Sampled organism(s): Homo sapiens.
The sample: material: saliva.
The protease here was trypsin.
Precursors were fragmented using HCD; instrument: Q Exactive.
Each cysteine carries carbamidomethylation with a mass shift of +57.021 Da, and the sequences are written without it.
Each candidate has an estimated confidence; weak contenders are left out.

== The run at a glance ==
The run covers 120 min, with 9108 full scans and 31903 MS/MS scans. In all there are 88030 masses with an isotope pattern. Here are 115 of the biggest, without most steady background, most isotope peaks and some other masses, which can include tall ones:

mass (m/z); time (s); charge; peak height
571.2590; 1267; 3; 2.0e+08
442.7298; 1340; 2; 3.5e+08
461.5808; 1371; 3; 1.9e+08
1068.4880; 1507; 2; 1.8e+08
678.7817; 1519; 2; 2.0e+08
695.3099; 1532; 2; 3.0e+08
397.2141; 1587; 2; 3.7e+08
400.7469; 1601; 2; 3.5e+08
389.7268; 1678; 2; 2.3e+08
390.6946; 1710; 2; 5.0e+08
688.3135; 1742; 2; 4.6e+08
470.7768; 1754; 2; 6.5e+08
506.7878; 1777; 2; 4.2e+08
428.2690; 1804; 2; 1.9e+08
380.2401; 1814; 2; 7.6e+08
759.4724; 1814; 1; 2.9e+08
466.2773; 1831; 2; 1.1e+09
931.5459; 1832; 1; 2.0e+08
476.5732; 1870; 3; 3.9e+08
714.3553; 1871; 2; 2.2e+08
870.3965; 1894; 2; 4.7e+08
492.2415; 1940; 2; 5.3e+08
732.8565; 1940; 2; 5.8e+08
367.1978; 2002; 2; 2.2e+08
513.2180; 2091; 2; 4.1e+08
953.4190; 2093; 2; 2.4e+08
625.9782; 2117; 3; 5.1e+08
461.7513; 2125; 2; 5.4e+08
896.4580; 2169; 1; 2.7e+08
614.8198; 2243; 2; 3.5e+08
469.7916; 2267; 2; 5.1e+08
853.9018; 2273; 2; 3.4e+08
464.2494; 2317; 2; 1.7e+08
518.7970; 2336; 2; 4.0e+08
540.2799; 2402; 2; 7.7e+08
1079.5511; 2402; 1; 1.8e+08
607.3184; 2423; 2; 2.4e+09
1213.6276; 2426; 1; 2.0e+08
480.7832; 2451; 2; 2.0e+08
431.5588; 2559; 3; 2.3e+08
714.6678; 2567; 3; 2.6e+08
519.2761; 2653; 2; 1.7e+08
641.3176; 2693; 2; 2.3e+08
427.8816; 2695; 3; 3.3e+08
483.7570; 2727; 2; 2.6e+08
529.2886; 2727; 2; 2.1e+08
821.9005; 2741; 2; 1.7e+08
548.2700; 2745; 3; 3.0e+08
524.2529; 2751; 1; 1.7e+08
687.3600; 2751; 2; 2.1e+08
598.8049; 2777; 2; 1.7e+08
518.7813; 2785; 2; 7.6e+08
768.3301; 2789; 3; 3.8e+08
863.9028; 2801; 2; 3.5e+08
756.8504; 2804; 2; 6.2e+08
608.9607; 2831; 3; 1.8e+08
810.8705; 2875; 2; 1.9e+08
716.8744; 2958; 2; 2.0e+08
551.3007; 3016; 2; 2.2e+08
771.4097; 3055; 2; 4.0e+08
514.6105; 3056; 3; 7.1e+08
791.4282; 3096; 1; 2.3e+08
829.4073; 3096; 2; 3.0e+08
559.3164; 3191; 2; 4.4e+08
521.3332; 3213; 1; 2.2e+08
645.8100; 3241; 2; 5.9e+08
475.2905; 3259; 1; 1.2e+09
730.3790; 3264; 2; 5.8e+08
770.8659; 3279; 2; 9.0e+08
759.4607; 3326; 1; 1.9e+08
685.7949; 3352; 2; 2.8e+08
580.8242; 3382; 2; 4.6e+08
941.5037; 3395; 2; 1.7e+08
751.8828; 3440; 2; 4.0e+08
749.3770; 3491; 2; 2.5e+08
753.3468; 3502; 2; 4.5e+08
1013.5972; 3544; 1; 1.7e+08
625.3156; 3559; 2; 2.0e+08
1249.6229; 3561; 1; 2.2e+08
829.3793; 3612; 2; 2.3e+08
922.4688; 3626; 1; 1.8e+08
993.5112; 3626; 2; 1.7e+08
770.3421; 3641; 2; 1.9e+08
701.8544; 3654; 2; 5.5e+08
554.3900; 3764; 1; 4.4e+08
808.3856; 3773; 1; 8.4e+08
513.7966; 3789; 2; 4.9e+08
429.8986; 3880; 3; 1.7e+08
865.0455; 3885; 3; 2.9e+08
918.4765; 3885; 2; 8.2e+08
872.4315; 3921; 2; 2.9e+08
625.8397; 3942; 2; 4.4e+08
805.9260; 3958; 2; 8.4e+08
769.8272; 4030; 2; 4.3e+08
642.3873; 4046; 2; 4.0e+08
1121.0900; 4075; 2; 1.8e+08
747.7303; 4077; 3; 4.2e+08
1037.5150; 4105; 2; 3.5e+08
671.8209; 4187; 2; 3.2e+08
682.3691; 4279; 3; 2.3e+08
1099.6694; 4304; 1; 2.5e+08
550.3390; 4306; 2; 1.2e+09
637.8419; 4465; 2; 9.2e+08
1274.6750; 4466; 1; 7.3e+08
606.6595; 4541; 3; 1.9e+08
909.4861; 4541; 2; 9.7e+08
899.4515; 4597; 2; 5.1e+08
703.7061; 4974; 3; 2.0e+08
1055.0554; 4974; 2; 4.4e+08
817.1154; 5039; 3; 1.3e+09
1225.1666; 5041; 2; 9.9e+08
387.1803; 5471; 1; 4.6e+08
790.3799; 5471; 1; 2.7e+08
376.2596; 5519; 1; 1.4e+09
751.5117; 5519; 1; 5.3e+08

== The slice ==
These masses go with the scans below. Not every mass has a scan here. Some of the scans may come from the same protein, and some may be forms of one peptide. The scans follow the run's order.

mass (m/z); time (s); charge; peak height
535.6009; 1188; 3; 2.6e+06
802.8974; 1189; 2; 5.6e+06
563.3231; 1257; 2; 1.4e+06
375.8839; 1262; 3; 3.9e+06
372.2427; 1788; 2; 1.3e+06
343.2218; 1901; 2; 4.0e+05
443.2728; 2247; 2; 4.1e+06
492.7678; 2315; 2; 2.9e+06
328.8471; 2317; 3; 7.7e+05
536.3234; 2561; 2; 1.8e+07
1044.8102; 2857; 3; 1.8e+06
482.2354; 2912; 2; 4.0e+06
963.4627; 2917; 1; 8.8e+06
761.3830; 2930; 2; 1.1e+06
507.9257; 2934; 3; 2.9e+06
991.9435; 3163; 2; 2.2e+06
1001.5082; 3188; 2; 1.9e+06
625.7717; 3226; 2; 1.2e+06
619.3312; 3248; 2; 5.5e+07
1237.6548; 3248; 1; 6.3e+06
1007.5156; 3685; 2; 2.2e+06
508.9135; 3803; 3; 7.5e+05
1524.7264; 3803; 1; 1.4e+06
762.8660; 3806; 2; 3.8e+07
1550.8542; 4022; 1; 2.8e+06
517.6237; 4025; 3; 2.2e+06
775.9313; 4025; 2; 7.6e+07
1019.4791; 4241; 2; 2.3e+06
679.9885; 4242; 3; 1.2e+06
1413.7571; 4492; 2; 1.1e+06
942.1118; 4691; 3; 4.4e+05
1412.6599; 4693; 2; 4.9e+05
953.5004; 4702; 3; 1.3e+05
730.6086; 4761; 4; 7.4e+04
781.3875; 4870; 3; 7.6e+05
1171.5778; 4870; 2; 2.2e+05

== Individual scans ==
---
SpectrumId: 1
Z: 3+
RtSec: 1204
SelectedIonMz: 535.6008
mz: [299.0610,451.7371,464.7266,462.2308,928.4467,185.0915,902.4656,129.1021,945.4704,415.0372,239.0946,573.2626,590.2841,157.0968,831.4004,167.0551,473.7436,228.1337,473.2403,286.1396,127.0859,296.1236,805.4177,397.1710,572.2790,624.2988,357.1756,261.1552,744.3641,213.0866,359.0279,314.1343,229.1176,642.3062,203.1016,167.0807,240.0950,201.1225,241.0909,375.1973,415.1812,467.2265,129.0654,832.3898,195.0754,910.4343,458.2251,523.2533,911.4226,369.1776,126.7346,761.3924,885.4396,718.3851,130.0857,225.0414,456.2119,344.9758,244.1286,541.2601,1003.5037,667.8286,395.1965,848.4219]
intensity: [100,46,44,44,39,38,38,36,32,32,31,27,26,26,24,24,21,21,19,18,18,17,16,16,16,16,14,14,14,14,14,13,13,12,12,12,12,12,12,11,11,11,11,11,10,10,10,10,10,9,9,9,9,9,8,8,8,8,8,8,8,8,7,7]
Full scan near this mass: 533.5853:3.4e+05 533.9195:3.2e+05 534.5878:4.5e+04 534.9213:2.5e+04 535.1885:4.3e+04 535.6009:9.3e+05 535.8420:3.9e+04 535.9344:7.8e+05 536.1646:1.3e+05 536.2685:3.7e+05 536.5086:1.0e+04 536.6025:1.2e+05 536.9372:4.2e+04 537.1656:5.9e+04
Identified fragments:
y_2 +NK	261.16
y_3 +N	375.20
y_4 +S	462.23
y_5 +Q	590.28
y_6 +K[Carbamyl]	761.39
y_7 +S	848.42
y_8 +P	945.47
y_8(2+)	473.24
b_2 +AG	129.07
b_3 +V	228.13
b_4 +E	357.18
b_5 +T	458.23
b_11(2+)	572.28
y_1-H2O	129.10
y_1-NH3	130.09
y_2-NH3	244.13
y_5-NH3	573.26
y_6-NH3	744.36
y_7-NH3	831.40
y_8-NH3	928.45
y_8-NH3(2+)	464.73
b_6-H2O	541.26
b_7-H2O	642.31
int(GVE)	286.14
y_8(2+) iso1	473.74
Sequence: AGVETTTPSK[Carbamyl]QSNNK (90%)
Protein: Immunoglobulin lambda constant 2 (IGLC2, P0DOY2) (or a close relative)

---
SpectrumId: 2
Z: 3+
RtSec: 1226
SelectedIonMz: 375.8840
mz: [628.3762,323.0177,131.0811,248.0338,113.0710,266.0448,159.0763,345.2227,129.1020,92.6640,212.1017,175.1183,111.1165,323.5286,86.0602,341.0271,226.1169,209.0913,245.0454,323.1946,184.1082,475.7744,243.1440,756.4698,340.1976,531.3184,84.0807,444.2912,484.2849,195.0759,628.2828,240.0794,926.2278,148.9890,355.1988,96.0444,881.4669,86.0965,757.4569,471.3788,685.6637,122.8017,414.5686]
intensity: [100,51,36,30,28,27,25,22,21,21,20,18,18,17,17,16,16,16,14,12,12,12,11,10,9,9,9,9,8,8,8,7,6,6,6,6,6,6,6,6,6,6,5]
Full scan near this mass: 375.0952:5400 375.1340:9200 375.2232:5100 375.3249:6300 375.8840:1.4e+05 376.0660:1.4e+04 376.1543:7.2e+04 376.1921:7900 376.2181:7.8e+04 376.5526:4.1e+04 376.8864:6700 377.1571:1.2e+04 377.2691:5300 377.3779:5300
Identified fragments:
y_1 +R	175.12
y_3 +AV	345.22
y_4 +V	444.29
y_5 +S	531.32
y_6 +P	628.38
y_7 +K	756.47
y_9(2+) +PN	484.28
y_9(3+)	323.19
b_2 +GT	159.08
y_9-NH3(2+)	475.77
a_2	131.08
int(PNK)	340.20
int(PSVA)	355.20
imm(K-NH3)	84.08
Sequence: GTPNKPSVAVR (99%)
Protein: Kallikrein-1 (KLK1, P06870)

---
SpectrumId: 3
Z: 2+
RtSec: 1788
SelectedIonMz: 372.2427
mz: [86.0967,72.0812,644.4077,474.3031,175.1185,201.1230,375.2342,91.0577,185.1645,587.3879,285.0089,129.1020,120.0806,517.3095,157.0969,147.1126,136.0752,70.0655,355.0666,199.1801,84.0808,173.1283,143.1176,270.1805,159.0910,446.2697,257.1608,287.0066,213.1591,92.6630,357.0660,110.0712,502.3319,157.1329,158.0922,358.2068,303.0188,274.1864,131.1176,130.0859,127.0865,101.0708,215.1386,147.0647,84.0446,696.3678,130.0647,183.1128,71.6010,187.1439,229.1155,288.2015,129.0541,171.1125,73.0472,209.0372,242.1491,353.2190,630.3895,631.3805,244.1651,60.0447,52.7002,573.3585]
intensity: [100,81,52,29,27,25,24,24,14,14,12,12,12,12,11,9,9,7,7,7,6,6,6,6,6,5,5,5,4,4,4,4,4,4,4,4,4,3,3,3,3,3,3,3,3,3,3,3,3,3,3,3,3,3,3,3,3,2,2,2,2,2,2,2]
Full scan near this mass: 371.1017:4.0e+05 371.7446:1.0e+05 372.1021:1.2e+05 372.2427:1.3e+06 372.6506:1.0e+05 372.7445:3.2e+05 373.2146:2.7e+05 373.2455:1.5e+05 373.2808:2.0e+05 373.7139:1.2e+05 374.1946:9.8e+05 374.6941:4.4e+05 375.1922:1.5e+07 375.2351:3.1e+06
Identified fragments:
y_1 +R	175.12
y_2 +V	274.19
y_3 +T	375.23
y_4 +V	474.30
y_5 +L	587.39
y_6 +G	644.41
b_2 +VG	157.10
b_3 +L	270.18
y_1-NH3	158.09
y_2-NH3	257.16
y_3-NH3	358.21
a_2	129.10
int(GL-CO)	143.12
int(GL)	171.11
int(VT-CO)	173.13
int(VT-H2O)	183.11
int(LV-CO)	185.16
int(VT)	201.12
int(LV)	213.16
imm(V)	72.08
imm(L/I)	86.10
Sequence: VGLVTVR (99%)
Protein: IgGFc-binding protein (FCGBP, Q9Y6R7)

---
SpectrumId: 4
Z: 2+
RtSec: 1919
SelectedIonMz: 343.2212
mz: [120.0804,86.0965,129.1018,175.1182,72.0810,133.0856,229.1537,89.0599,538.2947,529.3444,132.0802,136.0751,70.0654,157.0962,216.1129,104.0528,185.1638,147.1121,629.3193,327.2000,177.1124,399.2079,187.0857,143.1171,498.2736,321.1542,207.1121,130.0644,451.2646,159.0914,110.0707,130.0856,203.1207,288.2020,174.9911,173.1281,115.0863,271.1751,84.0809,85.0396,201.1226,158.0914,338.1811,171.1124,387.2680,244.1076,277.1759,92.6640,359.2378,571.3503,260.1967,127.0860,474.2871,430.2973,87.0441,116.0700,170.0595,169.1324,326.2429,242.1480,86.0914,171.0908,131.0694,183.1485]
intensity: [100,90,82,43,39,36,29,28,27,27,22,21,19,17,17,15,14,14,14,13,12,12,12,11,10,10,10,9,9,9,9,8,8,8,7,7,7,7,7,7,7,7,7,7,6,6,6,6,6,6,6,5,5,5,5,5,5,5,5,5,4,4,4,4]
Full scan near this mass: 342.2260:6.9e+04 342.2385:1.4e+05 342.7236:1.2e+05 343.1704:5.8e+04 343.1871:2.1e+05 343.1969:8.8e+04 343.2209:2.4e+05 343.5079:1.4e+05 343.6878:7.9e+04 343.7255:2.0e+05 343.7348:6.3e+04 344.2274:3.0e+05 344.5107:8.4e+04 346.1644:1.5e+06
Identified fragments:
y_1 +R	175.12
y_2 +L	288.20
y_3 +A	359.24
y_5 +GI	529.34
b_2 +GV	157.10
b_4 +GI	327.20
y_1-NH3	158.09
y_2-NH3	271.18
a_2	129.10
int(GIA)	242.15
imm(V)	72.08
imm(L/I)	86.10
Sequence: GVGIALR (85%)
Protein: Fatty acid-binding protein 5 (FABP5, Q01469)

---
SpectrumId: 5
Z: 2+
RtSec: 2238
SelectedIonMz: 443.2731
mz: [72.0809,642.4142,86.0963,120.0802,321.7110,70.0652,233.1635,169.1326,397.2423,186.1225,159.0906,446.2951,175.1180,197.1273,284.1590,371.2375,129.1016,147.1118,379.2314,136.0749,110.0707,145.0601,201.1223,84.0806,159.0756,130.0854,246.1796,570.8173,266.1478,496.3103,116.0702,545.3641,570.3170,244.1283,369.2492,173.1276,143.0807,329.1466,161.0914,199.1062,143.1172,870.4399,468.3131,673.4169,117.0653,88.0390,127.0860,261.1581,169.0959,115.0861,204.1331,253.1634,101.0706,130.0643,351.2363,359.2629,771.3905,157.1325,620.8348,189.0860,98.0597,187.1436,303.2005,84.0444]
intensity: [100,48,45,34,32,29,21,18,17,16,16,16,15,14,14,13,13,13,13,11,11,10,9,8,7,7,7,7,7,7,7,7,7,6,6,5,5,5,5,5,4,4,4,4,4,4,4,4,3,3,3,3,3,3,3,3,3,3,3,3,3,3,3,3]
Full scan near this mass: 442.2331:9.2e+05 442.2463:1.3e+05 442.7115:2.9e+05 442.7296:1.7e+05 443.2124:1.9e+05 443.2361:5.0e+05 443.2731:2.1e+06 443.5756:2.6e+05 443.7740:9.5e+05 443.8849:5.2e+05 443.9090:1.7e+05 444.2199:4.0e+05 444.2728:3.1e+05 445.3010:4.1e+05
Identified fragments:
y_1 +K	147.11
y_2 +V	246.18
y_3 +L	359.26
y_4 +S	446.30
y_5 +V	545.36
y_6 +P	642.41
y_6(2+)	321.71
b_2 +SG	145.06
b_3 +V	244.13
y_1-H2O	129.10
y_1-NH3	130.09
a_2	117.07
int(VP-CO)	169.13
int(SL-CO)	173.13
int(VP)	197.13
int(SL)	201.12
int(PVS-H2O)	266.15
int(PVS)	284.16
int(PVSL)	397.24
int(PVSLV)	496.31
imm(P)	70.07
imm(V)	72.08
imm(K-NH3)	84.08
imm(L/I)	86.10
Sequence: SGVPVSLVK (99%)
Protein: BPI fold-containing family B member 1 (BPIFB1, Q8TDL5)

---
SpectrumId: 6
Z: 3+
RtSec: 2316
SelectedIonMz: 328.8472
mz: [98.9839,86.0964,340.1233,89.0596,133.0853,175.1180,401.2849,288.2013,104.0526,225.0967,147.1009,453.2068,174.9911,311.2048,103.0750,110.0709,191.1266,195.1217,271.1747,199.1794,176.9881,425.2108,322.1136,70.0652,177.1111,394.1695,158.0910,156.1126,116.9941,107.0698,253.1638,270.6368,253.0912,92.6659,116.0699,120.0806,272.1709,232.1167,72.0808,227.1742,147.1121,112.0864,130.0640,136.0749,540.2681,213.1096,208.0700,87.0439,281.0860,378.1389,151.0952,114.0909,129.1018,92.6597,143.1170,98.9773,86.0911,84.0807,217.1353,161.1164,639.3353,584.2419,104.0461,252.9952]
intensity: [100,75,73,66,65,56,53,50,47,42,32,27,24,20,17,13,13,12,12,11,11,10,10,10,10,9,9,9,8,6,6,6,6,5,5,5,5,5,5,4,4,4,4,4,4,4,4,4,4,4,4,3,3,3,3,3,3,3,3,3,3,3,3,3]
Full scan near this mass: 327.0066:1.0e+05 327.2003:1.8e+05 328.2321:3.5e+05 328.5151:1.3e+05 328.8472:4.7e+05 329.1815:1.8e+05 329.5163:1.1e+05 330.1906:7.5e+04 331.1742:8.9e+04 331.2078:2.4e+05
Identified fragments:
y_1 +R	175.12
y_2 +L	288.20
y_3 +L	401.28
b_2 +SH	225.10
b_3 +D	340.12
b_4 +L	453.21
b_5 +M	584.24
y_1-NH3	158.09
y_2-NH3	271.17
b_2-H2O(2+)	104.05
b_3-H2O	322.11
a_4	425.21
int(LL-CO)	199.18
int(LL)	227.17
int(HD)	253.09
imm(L/I)	86.10
imm(M)	104.05
imm(H)	110.07
imm(R-NH3)	112.09
Sequence: SHDLMLLR (99%)
Protein: Kallikrein-1 (KLK1, P06870) (or a close relative)

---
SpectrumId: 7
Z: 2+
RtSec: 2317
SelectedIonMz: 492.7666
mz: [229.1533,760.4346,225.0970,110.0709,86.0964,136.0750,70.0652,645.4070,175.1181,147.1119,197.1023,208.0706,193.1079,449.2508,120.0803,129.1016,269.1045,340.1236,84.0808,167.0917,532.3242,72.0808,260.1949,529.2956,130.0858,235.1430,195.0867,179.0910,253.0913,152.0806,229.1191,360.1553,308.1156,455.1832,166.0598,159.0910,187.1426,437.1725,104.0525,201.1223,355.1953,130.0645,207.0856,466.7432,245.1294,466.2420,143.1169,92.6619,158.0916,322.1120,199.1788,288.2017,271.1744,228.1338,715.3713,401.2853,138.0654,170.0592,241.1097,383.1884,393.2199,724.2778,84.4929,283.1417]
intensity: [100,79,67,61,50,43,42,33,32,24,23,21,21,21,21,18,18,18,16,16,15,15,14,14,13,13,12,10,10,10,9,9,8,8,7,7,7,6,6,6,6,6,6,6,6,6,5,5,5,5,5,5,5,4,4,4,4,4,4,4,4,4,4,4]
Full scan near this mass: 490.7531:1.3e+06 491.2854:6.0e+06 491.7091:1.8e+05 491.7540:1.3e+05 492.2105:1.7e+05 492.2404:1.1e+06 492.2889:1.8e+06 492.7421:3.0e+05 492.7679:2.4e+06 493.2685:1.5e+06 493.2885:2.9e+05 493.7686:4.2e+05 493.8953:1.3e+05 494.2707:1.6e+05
The same neutral mass as scan 6, in a different charge state and at about the same time. Shared peaks include that scan's b_2, b_3, y_1, y_2 and y_3.
Identified fragments:
y_1 +R	175.12
y_2 +L	288.20
y_3 +L	401.29
y_4 +M	532.32
y_5 +L	645.41
y_6 +D	760.43
y_7(2+) +H	449.25
b_2 +SH	225.10
b_3 +D	340.12
y_1-NH3	158.09
y_2-NH3	271.17
b_2-H2O	207.09
b_3-H2O	322.11
a_2	197.10
int(DL-CO)	201.12
int(DL)	229.12
int(LM)	245.13
int(HD)	253.09
int(DLM)	360.16
imm(L/I)	86.10
imm(M)	104.05
imm(H)	110.07
Sequence: SHDLMLLR (99%)
Protein: Kallikrein-1 (KLK1, P06870) (or a close relative)

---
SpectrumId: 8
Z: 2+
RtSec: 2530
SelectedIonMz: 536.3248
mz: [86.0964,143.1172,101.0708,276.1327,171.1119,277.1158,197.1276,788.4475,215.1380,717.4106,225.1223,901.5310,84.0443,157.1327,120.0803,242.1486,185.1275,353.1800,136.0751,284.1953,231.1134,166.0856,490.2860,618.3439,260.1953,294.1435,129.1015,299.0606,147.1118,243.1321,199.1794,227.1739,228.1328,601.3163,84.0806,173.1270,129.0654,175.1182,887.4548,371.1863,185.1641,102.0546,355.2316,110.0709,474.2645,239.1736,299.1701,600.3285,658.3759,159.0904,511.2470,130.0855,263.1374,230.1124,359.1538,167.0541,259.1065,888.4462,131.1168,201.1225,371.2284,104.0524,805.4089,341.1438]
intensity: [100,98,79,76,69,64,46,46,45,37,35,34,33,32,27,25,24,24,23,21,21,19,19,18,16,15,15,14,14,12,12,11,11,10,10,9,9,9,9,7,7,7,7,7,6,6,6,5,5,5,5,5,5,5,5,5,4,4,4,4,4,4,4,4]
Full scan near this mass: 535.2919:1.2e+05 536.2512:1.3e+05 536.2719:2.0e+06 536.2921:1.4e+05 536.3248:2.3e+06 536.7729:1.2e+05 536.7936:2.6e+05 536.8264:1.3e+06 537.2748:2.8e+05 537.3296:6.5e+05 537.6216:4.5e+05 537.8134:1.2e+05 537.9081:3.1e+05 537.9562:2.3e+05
Identified fragments:
y_1 +K	147.11
y_2 +L	260.20
y_4 +TE	490.29
y_5 +Q	618.34
y_6 +V	717.41
y_7 +A	788.45
y_8 +L	901.53
b_2 +AV	171.11
b_3 +L	284.20
b_4 +A	355.23
y_1-H2O	129.10
y_1-NH3	130.09
y_3-H2O	371.23
y_5-H2O	600.33
y_5-NH3	601.32
a_2	143.12
int(AVQ)	299.17
int(QTE-H2O)	341.14
int(QTE)	359.15
imm(E-H2O)	84.04
imm(K-NH3)	84.08
imm(L/I)	86.10
imm(Q)	101.07
imm(E)	102.05
Sequence: AVLAVQTELK (99%)
Protein: Prolactin-inducible protein (PIP, P12273)

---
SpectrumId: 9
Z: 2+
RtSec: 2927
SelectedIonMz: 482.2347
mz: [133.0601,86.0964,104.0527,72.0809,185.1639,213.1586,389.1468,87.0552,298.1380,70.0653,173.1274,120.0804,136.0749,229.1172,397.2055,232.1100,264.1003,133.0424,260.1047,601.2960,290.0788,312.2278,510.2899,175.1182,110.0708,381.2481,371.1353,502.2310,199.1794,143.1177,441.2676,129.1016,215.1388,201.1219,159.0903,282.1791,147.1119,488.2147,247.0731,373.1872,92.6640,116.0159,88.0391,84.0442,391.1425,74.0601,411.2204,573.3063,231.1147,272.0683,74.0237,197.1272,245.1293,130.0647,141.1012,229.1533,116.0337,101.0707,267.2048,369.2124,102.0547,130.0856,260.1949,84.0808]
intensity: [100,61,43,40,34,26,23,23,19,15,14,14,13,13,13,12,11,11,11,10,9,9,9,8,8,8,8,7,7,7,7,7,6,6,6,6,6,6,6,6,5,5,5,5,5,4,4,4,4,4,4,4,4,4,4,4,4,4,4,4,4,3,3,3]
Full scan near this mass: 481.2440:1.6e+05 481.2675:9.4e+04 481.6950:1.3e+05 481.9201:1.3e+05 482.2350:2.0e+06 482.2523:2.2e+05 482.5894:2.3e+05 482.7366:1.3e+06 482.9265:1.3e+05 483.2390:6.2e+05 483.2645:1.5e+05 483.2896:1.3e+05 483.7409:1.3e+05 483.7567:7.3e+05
Identified fragments:
y_1 +N	133.06
y_2 +M	264.10
b_2 +LV	213.16
b_3 +V	312.23
b_4 +E	441.27
b_5 +C	601.30
y_1-NH3	116.03
y_2-NH3	247.07
a_2	185.16
a_5	573.31
int(VE-CO)	201.12
int(VE)	229.12
int(VM)	231.11
int(CV-CO)	232.11
int(CV)	260.10
int(EC-H2O)	272.07
int(EC)	290.08
int(VEC-H2O)	371.14
int(VEC)	389.15
int(CVM)	391.14
int(VVEC)	488.21
imm(V)	72.08
imm(E-H2O)	84.04
imm(L/I)	86.10
imm(N)	87.06
imm(E)	102.05
imm(M)	104.05
imm(C(cam))	133.04
Sequence: LVVECVMN (98%)
Protein: Fatty acid-binding protein 5 (FABP5, Q01469)

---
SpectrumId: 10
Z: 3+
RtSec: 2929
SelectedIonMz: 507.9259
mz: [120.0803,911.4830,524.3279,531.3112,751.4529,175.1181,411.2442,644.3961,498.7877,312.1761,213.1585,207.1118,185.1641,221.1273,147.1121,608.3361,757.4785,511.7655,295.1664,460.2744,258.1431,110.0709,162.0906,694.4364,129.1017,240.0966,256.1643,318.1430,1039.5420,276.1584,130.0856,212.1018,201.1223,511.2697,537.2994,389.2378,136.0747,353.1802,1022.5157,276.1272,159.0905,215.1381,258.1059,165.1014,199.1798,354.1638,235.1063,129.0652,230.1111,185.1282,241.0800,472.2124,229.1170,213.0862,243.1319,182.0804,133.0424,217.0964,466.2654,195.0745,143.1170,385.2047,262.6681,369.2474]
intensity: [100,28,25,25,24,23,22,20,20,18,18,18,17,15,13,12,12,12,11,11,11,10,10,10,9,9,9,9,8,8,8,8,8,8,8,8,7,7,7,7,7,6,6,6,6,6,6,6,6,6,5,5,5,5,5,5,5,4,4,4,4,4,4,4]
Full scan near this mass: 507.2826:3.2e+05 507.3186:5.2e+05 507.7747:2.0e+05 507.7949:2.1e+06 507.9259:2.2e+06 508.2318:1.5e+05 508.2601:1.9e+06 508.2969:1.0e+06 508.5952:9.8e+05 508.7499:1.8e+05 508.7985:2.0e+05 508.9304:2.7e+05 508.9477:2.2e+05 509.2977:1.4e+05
Identified fragments:
y_1 +R	175.12
y_2 +H	312.18
y_3 +V	411.24
y_4 +L	524.33
y_4(2+)	262.67
y_6 +GI	694.44
y_7 +G	751.45
y_8 +C	911.48
y_9 +Q	1039.54
b_2 +FS	235.11
y_9-NH3	1022.52
y_9-NH3(2+)	511.77
b_2-H2O	217.10
b_3-H2O	318.14
a_2	207.11
int(LV-CO)	185.16
int(LV)	213.16
imm(H)	110.07
imm(F)	120.08
imm(C(cam))	133.04
Sequence: FSTFQCGGILVHR (99%)
Protein: Kallikrein-1 (KLK1, P06870)

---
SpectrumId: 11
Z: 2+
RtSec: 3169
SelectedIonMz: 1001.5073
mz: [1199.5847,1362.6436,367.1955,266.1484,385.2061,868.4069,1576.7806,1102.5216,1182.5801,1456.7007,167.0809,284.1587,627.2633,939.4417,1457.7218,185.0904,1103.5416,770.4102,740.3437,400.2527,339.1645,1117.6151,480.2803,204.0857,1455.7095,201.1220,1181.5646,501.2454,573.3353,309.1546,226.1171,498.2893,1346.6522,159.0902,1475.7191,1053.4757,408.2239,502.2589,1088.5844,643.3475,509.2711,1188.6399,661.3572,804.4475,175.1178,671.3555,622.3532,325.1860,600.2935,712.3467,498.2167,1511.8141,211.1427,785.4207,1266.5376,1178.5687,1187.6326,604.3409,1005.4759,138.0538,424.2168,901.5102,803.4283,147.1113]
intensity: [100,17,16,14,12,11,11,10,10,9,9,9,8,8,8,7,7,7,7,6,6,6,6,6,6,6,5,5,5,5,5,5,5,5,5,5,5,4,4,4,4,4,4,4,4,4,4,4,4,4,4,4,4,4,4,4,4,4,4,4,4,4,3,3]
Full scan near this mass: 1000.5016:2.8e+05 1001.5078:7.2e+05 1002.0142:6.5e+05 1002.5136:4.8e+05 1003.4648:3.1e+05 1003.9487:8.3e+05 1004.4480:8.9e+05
Identified fragments: no ion series assigned
Sequence: unknown

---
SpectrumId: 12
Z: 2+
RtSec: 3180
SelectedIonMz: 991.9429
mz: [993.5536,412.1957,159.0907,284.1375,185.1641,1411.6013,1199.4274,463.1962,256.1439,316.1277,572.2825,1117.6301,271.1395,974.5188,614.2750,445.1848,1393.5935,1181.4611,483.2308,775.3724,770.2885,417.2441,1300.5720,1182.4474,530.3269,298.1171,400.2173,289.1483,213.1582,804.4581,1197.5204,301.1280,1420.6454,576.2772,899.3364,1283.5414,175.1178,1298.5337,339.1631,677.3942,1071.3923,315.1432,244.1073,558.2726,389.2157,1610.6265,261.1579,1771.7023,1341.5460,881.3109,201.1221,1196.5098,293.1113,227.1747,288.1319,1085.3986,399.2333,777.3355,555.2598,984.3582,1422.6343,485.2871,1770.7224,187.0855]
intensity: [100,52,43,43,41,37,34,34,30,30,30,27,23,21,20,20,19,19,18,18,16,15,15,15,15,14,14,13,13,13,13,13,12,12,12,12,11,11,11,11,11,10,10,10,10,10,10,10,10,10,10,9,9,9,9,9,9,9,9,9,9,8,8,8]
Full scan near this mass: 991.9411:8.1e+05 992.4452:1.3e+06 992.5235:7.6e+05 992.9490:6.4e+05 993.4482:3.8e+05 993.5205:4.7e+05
Identified fragments:
y_3 +QAA	289.15
y_5 +PW	572.28
y_11	1341.55
y_15	1770.72
b_2 +IV	213.16
b_10	1196.51
b_11 +S	1283.54
b_12 +Q	1411.60
y_3-H2O	271.14
y_5-NH3	555.26
b_12-H2O	1393.59
a_2	185.16
int(GGW)	301.13
int(QPW)	412.20
int(PWQA)	483.23
imm(W)	159.09
b_10 iso1	1197.52
Sequence: IVGGWECEQHSQPWQAA (90%)
Protein: Kallikrein-1 (KLK1, P06870)

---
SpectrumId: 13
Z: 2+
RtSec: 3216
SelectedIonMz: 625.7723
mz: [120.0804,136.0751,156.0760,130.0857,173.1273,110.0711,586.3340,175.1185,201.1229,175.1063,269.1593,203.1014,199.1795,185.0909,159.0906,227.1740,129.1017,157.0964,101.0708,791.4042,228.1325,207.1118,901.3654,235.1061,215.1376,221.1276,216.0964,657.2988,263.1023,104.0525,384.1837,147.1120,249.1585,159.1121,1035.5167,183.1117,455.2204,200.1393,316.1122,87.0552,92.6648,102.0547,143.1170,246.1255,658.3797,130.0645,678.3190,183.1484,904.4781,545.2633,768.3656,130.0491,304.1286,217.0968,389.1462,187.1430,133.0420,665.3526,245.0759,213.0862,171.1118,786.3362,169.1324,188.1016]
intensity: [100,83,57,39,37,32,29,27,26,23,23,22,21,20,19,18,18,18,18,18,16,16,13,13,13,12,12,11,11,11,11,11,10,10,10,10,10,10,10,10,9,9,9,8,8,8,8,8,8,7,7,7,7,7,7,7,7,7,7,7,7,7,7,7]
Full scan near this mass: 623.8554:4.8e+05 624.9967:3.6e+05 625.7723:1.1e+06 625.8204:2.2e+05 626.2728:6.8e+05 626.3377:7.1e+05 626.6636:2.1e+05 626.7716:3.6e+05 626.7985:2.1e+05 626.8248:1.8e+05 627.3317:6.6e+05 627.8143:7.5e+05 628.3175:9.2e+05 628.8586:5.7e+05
Identified fragments:
y_1 +H	156.08
y_2 +L	269.16
y_3 +D	384.18
y_4 +A	455.22
y_6 +AM	657.30
y_7 +E	786.34
y_8 +D	901.37
b_2 +TT	203.10
b_2-H2O	185.09
a_2	175.11
int(DEA)	316.11
int(AMAD)	389.15
imm(E)	102.05
imm(M)	104.05
imm(H)	110.07
imm(F)	120.08
Sequence: TTFDEAMADLH (99%)
Protein: 14-3-3 protein sigma (SFN, P31947)

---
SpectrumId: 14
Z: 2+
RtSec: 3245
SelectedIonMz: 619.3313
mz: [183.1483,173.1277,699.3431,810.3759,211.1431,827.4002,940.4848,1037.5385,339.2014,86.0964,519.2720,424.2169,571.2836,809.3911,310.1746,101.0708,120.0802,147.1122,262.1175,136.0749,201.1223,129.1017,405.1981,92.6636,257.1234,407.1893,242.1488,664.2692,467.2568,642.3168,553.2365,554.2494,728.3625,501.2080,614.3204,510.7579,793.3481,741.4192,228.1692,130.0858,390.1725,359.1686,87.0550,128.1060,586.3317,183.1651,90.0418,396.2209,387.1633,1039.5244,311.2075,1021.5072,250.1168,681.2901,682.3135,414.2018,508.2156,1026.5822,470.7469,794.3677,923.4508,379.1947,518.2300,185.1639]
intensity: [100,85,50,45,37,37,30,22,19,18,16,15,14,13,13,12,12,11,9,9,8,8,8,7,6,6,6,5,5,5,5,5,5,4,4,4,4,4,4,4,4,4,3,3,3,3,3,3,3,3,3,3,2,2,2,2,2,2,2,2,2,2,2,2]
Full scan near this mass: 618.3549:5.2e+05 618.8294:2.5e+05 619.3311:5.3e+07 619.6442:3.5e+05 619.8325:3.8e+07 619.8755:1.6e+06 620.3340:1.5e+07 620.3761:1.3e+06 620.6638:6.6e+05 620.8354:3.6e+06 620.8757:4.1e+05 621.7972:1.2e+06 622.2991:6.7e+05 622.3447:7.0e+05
Identified fragments:
y_1 +K	147.11
y_2 +Y	310.17
y_3 +N	424.22
y_4 +F	571.28
y_5 +A	642.32
y_6 +G	699.34
y_7 +Q	827.40
y_7(2+)	414.20
y_8 +L	940.48
y_8(2+)	470.75
y_9 +P	1037.54
y_9(2+)	519.27
b_2 +SI	201.12
y_1-H2O	129.10
y_1-NH3	130.09
y_3-NH3	407.19
y_6-NH3	682.31
y_7-NH3	810.38
y_8-NH3	923.45
y_9-NH3(2+)	510.76
a_2	173.13
int(IP-CO)	183.15
int(IP)	211.14
int(LQ)	242.15
int(QGA)	257.12
int(FN)	262.12
int(PLQ)	339.20
int(GAFN)	390.17
int(PLQG)	396.22
int(PLQGA)	467.26
imm(L/I)	86.10
imm(N)	87.06
imm(Q)	101.07
imm(F)	120.08
imm(Y)	136.07
Sequence: SIPLQGAFNYK (99%)
Protein: Prolactin-inducible protein (PIP, P12273)

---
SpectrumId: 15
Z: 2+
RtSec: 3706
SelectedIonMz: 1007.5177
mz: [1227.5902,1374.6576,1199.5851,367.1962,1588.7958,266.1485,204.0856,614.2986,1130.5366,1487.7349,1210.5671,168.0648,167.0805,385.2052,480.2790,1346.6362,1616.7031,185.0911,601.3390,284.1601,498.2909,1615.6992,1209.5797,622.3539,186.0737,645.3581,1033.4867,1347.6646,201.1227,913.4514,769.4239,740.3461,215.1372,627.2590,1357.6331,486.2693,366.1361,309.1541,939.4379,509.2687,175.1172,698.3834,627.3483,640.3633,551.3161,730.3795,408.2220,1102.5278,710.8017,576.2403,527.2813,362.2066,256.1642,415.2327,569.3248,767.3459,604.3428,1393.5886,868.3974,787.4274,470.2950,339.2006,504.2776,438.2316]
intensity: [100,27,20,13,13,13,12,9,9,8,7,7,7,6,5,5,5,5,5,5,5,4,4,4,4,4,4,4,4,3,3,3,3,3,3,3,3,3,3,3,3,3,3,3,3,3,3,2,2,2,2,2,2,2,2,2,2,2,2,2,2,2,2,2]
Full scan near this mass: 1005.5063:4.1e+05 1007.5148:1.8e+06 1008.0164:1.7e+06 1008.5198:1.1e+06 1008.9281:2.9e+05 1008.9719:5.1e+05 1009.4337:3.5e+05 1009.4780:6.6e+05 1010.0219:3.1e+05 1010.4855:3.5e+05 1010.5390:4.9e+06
Identified fragments: no ion series assigned
Sequence: unidentified

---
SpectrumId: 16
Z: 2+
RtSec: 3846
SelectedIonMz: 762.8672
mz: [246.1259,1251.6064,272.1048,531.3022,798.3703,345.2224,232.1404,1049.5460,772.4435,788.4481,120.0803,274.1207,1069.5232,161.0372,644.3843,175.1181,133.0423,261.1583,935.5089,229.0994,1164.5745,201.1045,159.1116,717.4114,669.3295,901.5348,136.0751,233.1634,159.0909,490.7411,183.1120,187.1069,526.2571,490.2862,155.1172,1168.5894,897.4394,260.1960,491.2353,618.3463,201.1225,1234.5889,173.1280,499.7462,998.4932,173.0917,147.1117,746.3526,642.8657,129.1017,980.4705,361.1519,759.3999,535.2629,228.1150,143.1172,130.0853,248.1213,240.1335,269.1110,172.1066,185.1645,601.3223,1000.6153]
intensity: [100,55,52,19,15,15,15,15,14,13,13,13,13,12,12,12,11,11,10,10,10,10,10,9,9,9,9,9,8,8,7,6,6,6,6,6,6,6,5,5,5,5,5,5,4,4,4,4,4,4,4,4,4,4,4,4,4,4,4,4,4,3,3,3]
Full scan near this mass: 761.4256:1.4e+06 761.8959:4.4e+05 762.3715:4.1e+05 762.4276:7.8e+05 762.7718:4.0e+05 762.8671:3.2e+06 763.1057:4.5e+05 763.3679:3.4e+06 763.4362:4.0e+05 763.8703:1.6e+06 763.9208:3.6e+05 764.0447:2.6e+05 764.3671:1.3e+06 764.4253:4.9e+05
Identified fragments:
y_1 +R	175.12
y_2 +G	232.14
y_3 +L	345.22
y_4 +W	531.30
y_5 +L	644.38
y_6 +Q	772.44
y_7 +Y	935.51
y_8 +N	1049.55
y_9 +D	1164.57
y_10 +S	1251.61
b_2 +CI	274.12
b_3 +S	361.15
y_10-NH3	1234.59
a_1	133.04
a_2	246.13
int(IS-CO)	173.13
int(IS-H2O)	183.11
int(IS)	201.12
imm(Y)	136.08
imm(W)	159.09
Sequence: CISDNYQLWLGR (99%)
Protein: Kallikrein-1 (KLK1, P06870)

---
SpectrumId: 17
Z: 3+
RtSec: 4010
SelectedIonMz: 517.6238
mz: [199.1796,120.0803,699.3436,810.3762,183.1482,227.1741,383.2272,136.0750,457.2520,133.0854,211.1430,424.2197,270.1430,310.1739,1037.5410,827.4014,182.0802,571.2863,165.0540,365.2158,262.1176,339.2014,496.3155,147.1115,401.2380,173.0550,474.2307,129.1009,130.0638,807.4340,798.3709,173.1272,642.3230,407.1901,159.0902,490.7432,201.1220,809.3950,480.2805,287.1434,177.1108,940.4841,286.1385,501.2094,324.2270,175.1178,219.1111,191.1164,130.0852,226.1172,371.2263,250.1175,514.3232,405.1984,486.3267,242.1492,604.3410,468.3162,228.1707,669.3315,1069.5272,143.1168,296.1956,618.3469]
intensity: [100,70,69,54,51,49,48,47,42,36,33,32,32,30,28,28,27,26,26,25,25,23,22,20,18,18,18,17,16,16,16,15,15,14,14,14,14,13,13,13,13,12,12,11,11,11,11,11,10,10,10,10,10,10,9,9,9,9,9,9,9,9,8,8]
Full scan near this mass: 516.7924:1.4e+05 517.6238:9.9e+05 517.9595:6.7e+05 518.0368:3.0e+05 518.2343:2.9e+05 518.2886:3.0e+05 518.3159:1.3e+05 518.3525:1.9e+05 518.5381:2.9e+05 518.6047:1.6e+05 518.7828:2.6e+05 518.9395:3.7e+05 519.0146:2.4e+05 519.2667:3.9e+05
Relative to scan 14, this peptide measures about 313.20 Da heavier. Recurring here: scan 14's y_2, y_3, y_4, y_5, y_6, y_7, y_8 and y_9. Shifted by that mass: that scan's b_2 to 514.32 (b_5 here).
Identified fragments:
y_1 +K	147.11
y_2 +Y	310.17
y_3 +N	424.22
y_4 +F	571.29
y_5 +A	642.32
y_6 +G	699.34
y_7 +Q	827.40
y_8 +L	940.48
y_9 +P	1037.54
b_2 +LI	227.17
b_4 +SS	401.24
b_5 +I	514.32
y_1-H2O	129.10
y_1-NH3	130.09
y_3-NH3	407.19
y_7-NH3	810.38
b_3-H2O	296.20
b_4-H2O	383.23
b_5-H2O	496.32
a_2	199.18
a_5	486.33
int(IS-CO)	173.13
int(IP-CO)	183.15
int(AF-CO)	191.12
int(IS)	201.12
int(IP)	211.14
int(AF)	219.11
int(LQ)	242.15
int(FN)	262.12
int(IPL)	324.23
int(PLQ)	339.20
imm(F)	120.08
imm(Y)	136.08
Sequence: LISSIPLQGAFNYK (99%)
Protein: Prolactin-inducible protein (PIP, P12273)

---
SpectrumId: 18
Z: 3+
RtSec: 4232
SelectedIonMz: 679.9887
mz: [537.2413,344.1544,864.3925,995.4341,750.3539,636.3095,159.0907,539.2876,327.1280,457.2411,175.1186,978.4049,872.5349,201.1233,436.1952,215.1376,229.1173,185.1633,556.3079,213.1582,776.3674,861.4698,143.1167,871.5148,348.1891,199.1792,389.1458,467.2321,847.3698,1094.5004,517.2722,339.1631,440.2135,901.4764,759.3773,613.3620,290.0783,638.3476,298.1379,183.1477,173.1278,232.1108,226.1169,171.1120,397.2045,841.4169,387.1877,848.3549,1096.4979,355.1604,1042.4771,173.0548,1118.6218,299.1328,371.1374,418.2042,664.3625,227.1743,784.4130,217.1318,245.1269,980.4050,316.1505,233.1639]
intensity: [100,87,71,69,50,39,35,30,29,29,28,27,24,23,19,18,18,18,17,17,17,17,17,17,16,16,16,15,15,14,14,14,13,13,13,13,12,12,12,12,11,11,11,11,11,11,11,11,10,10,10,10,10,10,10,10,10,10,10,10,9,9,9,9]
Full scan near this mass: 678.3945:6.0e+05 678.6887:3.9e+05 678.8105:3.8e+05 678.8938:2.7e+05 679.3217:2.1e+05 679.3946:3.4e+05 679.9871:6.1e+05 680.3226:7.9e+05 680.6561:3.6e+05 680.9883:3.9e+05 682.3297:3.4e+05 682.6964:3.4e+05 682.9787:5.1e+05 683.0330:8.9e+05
Identified fragments:
y_1 +R	175.12
y_3 +CT	436.20
y_4 +T	537.24
y_5 +V	636.31
y_6 +N	750.35
y_7 +N	864.39
y_8 +M	995.43
y_9 +V	1094.50
b_2 +DG	173.05
b_3 +K[Carbamyl]	344.15
b_4 +L	457.24
b_5 +V	556.31
b_7 +VE	784.41
y_7-NH3	847.37
y_8-NH3	978.40
b_3-NH3	327.13
b_4-NH3	440.21
b_6-NH3	638.35
int(VT-CO)	173.13
int(LV-CO)	185.16
int(VT)	201.12
int(LV)	213.16
int(VE)	229.12
int(EC)	290.08
int(VEC-H2O)	371.14
int(VEC)	389.15
Sequence: DGK[Carbamyl]LVVECVMNNVTCTR (85%)
Protein: Fatty acid-binding protein 5 (FABP5, Q01469)

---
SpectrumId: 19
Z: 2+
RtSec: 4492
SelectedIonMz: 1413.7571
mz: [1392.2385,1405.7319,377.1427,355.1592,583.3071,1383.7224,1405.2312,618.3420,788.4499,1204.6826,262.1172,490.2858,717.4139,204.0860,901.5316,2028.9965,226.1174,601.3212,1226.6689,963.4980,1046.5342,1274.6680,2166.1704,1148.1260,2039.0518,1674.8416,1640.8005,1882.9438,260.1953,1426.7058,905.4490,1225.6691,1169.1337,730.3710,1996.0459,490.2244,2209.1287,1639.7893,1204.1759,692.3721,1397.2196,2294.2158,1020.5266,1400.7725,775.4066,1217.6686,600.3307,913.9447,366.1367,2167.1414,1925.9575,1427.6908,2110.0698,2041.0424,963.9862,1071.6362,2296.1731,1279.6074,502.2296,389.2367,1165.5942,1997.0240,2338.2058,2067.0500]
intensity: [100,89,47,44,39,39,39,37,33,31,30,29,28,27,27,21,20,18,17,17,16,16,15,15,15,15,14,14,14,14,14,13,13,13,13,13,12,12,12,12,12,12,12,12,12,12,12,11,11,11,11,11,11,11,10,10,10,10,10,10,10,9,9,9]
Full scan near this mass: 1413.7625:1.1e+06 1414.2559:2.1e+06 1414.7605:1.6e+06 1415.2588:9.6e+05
Against scan 8, this peptide measures about 1754.86 Da heavier. Recurring here: that scan's y_2, y_4, y_5, y_6, y_7 and y_8. Moved by the same mass: that scan's b_2 to 1925.96 (b_17 here), b_3 to 2039.05 (b_18 here), b_4 to 2110.07 (b_19 here).
Identified fragments:
y_2 +LK	260.20
y_3 +E	389.24
y_4 +T	490.29
y_5 +Q	618.34
y_6 +V	717.41
y_7 +A	788.45
y_8 +L	901.53
y_10 +AV	1071.64
y_13 +EVT	1400.77
y_22(2+)	1225.67
b_2 +NF	262.12
b_3 +D	377.14
b_4 +I	490.22
b_12	1426.71
b_16(2+)	913.94
b_17 +V	1925.96
b_17(2+)	963.50
b_18 +L	2039.05
b_19 +A	2110.07
b_20 +V	2209.13
b_21(2+) +Q	1169.13
y_5-H2O	600.33
y_5-NH3	601.32
y_23-NH3(2+)	1274.67
b_16-NH3(2+)	905.45
b_19-H2O(2+)	1046.53
precursor-NH3(2+)	1405.23
precursor-NH3(2+) iso1	1405.73
Sequence: NFDIPK[Carbamyl]SVRPNDEVTAVLAVQTELK (80%)
Protein: Prolactin-inducible protein (PIP, P12273), if the peptide is right

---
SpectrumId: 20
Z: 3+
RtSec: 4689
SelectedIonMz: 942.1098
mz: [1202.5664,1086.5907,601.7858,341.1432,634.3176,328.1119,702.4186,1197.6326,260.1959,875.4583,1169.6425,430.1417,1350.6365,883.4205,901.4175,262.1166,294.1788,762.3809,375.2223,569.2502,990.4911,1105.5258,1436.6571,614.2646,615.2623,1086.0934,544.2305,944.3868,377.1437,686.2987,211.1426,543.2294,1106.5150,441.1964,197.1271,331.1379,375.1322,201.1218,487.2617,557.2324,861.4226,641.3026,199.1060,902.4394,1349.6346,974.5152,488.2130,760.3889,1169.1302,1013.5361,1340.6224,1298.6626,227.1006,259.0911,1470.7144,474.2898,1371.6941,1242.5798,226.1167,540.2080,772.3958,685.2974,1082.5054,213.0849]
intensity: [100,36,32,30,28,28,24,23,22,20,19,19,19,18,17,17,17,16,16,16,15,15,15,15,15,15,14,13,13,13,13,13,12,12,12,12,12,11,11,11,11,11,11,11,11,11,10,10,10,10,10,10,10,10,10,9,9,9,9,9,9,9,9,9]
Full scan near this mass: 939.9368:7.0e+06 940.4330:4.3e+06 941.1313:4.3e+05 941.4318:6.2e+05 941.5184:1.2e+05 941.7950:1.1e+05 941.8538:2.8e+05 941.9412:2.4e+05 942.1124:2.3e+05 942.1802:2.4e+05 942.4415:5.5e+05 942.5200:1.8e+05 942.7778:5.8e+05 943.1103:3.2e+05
Identified fragments:
y_2 +LK	260.20
y_3 +D	375.22
y_4 +V	474.29
y_5 +C	634.32
y_6 +Q	762.38
y_7 +L	875.46
y_8 +D	990.49
y_9 +D	1105.53
y_10 +P	1202.57
y_10(2+)	601.79
y_11 +F	1349.63
y_12 +S	1436.66
b_8	772.40
b_7-H2O	641.30
b_9-H2O	883.42
int(PDD)	328.11
int(SGW)	331.14
int(PEN)	341.14
int(CVD)	375.13
int(PDDL)	441.20
int(PENF)	488.21
int(PDDLQ)	569.25
Sequence: LASGWGSIEPENFSFPDDLQCVDLK (99%)
Protein: Kallikrein-1 (KLK1, P06870)

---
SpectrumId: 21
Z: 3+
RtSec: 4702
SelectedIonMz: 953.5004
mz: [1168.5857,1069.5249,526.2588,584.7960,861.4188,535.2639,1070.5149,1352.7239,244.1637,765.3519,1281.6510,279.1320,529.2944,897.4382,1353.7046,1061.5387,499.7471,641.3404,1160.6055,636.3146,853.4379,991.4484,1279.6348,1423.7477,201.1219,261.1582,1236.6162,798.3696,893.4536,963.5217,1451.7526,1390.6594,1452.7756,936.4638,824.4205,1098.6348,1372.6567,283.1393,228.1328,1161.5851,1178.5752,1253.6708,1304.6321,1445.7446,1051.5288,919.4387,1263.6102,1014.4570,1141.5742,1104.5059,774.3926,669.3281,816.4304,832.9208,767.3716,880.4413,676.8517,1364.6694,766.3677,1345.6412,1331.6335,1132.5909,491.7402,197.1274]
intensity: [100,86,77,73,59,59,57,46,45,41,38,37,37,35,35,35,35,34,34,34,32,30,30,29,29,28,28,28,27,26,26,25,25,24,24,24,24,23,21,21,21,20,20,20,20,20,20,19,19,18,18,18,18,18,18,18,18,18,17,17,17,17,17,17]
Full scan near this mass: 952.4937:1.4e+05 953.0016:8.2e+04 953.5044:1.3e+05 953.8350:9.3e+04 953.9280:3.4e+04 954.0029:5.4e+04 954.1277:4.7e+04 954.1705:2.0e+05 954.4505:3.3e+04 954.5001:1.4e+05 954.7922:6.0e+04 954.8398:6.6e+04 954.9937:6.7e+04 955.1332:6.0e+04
Identified fragments:
y_5	636.31
y_6 +E	765.35
y_7 +K[Carbamyl]	936.46
y_9 +EL	1178.58
y_10 +T	1279.63
b_6	669.33
b_7 +E	798.37
b_8 +V	897.44
b_9(2+) +T	499.75
b_10 +A	1069.52
b_10(2+)	535.26
b_11 +V	1168.59
b_11(2+)	584.80
b_12 +L	1281.65
b_12(2+)	641.34
b_13 +A	1352.72
b_13(2+)	676.85
b_14 +V	1451.75
y_7-NH3	919.44
y_11-NH3	1390.66
b_10-H2O	1051.53
b_10-H2O(2+)	526.26
a_12	1253.67
int(VT)	201.12
int(VQ)	228.13
Sequence: SVRPNDEVTAVLAVQTELK[Carbamyl]ECMVVK (85%)
Protein: Prolactin-inducible protein (PIP, P12273)

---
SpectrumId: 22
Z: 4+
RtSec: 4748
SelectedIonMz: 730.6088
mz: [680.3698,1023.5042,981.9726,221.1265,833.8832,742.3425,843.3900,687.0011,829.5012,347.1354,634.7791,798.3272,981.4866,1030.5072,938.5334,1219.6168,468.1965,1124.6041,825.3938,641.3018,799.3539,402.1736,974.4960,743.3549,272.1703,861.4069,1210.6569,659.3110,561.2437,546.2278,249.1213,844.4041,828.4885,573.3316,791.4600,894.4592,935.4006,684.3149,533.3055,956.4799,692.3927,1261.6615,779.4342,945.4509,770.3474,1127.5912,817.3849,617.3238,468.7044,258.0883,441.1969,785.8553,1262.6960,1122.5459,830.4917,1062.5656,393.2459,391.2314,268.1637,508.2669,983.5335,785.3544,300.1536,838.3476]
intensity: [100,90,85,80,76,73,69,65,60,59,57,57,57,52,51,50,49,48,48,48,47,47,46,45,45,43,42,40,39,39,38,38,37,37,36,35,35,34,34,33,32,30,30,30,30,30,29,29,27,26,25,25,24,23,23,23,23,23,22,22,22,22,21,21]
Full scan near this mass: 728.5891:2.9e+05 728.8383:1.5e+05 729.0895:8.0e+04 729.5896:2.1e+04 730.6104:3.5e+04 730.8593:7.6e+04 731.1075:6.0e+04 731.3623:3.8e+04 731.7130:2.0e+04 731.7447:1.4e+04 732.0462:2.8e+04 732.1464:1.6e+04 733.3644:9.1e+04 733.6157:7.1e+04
Identified fragments:
y_3 +FVK	393.25
y_4 +D	508.27
y_6 +LA	692.39
y_7 +V	791.46
y_8 +F	938.53
y_9 +W	1124.60
y_10 +H	1261.66
y_16(2+)	981.49
y_17(3+) +P	687.00
b_3 +TYH	402.17
b_5 +GS	546.23
b_6 +L	659.31
b_8 +TT	861.41
y_19-NH3(2+)	1122.55
b_6-H2O	641.30
b_7-H2O	742.34
b_8-H2O	843.39
int(TTP)	300.15
Sequence: TYHGSLTTPPCTENVHWFVLADFVK (99%)
Protein: Carbonic anhydrase 6 (CA6, P23280)

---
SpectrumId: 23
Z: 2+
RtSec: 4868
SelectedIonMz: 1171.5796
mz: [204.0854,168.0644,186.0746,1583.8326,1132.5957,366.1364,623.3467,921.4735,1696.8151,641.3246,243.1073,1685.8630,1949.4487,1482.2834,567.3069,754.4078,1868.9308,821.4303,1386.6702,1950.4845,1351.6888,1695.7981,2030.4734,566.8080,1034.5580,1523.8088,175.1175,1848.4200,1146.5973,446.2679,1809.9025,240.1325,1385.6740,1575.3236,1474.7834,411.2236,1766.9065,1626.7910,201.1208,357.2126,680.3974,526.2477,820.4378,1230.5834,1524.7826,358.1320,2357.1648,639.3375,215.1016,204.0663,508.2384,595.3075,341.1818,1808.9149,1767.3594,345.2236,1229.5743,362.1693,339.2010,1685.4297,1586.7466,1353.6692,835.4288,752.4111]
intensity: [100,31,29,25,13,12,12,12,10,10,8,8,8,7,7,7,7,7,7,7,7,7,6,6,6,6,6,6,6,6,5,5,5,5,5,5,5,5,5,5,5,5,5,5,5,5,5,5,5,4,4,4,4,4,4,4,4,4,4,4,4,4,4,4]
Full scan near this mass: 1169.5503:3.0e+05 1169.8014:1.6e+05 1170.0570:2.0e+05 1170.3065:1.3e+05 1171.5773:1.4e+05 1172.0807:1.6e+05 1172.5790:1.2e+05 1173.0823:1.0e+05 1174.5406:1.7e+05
Identified fragments:
y_2 +SH	243.11
y_3 +D	358.13
y_6 +GLL	641.32
y_7 +L	754.41
y_11	1229.57
y_13 +GV	1385.67
y_15 +LQ	1626.79
b_3 +EKV	357.21
b_2-H2O	240.13
b_3-H2O	339.20
y_11 iso1	1230.58
y_13 iso1	1386.67
Sequence: EKVETELQGVCDTVLGLLDSH (90%)
Protein: 14-3-3 protein sigma (SFN, P31947)

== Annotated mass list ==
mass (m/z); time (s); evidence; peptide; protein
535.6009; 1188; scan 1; AGVETTTPSK[Carbamyl]QSNNK; IGLC2 (or a close relative)
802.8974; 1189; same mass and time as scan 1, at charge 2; AGVETTTPSK[Carbamyl]QSNNK; IGLC2 (or a close relative)
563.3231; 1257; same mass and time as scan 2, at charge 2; GTPNKPSVAVR; KLK1
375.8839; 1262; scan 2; GTPNKPSVAVR; KLK1
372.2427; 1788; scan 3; VGLVTVR; FCGBP
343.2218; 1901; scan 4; GVGIALR; FABP5
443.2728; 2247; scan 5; SGVPVSLVK; BPIFB1
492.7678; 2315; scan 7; SHDLMLLR; KLK1 (or a close relative)
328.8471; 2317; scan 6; SHDLMLLR; KLK1 (or a close relative)
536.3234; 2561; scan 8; AVLAVQTELK; PIP
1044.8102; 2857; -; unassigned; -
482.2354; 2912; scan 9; LVVECVMN; FABP5
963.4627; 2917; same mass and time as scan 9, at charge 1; LVVECVMN; FABP5
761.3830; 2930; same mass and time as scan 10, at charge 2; FSTFQCGGILVHR; KLK1
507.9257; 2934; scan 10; FSTFQCGGILVHR; KLK1
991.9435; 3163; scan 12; IVGGWECEQHSQPWQAA; KLK1
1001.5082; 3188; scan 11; unassigned; -
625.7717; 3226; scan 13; TTFDEAMADLH; SFN
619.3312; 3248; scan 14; SIPLQGAFNYK; PIP
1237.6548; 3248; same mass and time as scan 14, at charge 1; SIPLQGAFNYK; PIP
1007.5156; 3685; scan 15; unassigned; -
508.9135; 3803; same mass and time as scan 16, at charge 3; CISDNYQLWLGR; KLK1
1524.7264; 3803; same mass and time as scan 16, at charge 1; CISDNYQLWLGR; KLK1
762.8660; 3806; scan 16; CISDNYQLWLGR; KLK1
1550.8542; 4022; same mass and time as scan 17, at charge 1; LISSIPLQGAFNYK; PIP
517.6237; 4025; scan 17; LISSIPLQGAFNYK; PIP
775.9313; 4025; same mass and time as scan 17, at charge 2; LISSIPLQGAFNYK; PIP
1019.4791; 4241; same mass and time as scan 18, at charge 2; DGK[Carbamyl]LVVECVMNNVTCTR; FABP5
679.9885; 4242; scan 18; DGK[Carbamyl]LVVECVMNNVTCTR; FABP5
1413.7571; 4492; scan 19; NFDIPK[Carbamyl]SVRPNDEVTAVLAVQTELK (uncertain); PIP, if the peptide is right
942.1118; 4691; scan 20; LASGWGSIEPENFSFPDDLQCVDLK; KLK1
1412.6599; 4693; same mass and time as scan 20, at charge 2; LASGWGSIEPENFSFPDDLQCVDLK; KLK1
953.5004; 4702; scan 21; SVRPNDEVTAVLAVQTELK[Carbamyl]ECMVVK; PIP
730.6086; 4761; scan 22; TYHGSLTTPPCTENVHWFVLADFVK; CA6
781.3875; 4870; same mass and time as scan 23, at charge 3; EKVETELQGVCDTVLGLLDSH; SFN
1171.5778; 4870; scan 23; EKVETELQGVCDTVLGLLDSH; SFN

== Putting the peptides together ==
- Scans 2, 6, 7, 10, 12, 16 and 20: 6 peptides of Kallikrein-1 (KLK1, P06870). These scans cover residues 25-41, 45-57, 66-77, 118-125, 154-178 and 236-246 of its 262 residues. 1 of the peptides could also come from a close relative.
- Scans 4, 9 and 18: 3 peptides of Fatty acid-binding protein 5 (FABP5, Q01469). These scans cover residues 27-33 and 113-129 of its 135 residues.
- Scans 8, 14, 17 and 21: 4 peptides of Prolactin-inducible protein (PIP, P12273). These scans cover residues 45-69 and 72-85 of its 146 residues. Scan 19 may belong here too.
- Scans 13 and 23: 2 peptides of 14-3-3 protein sigma (SFN, P31947). These scans cover residues 86-106 and 196-206 of its 248 residues.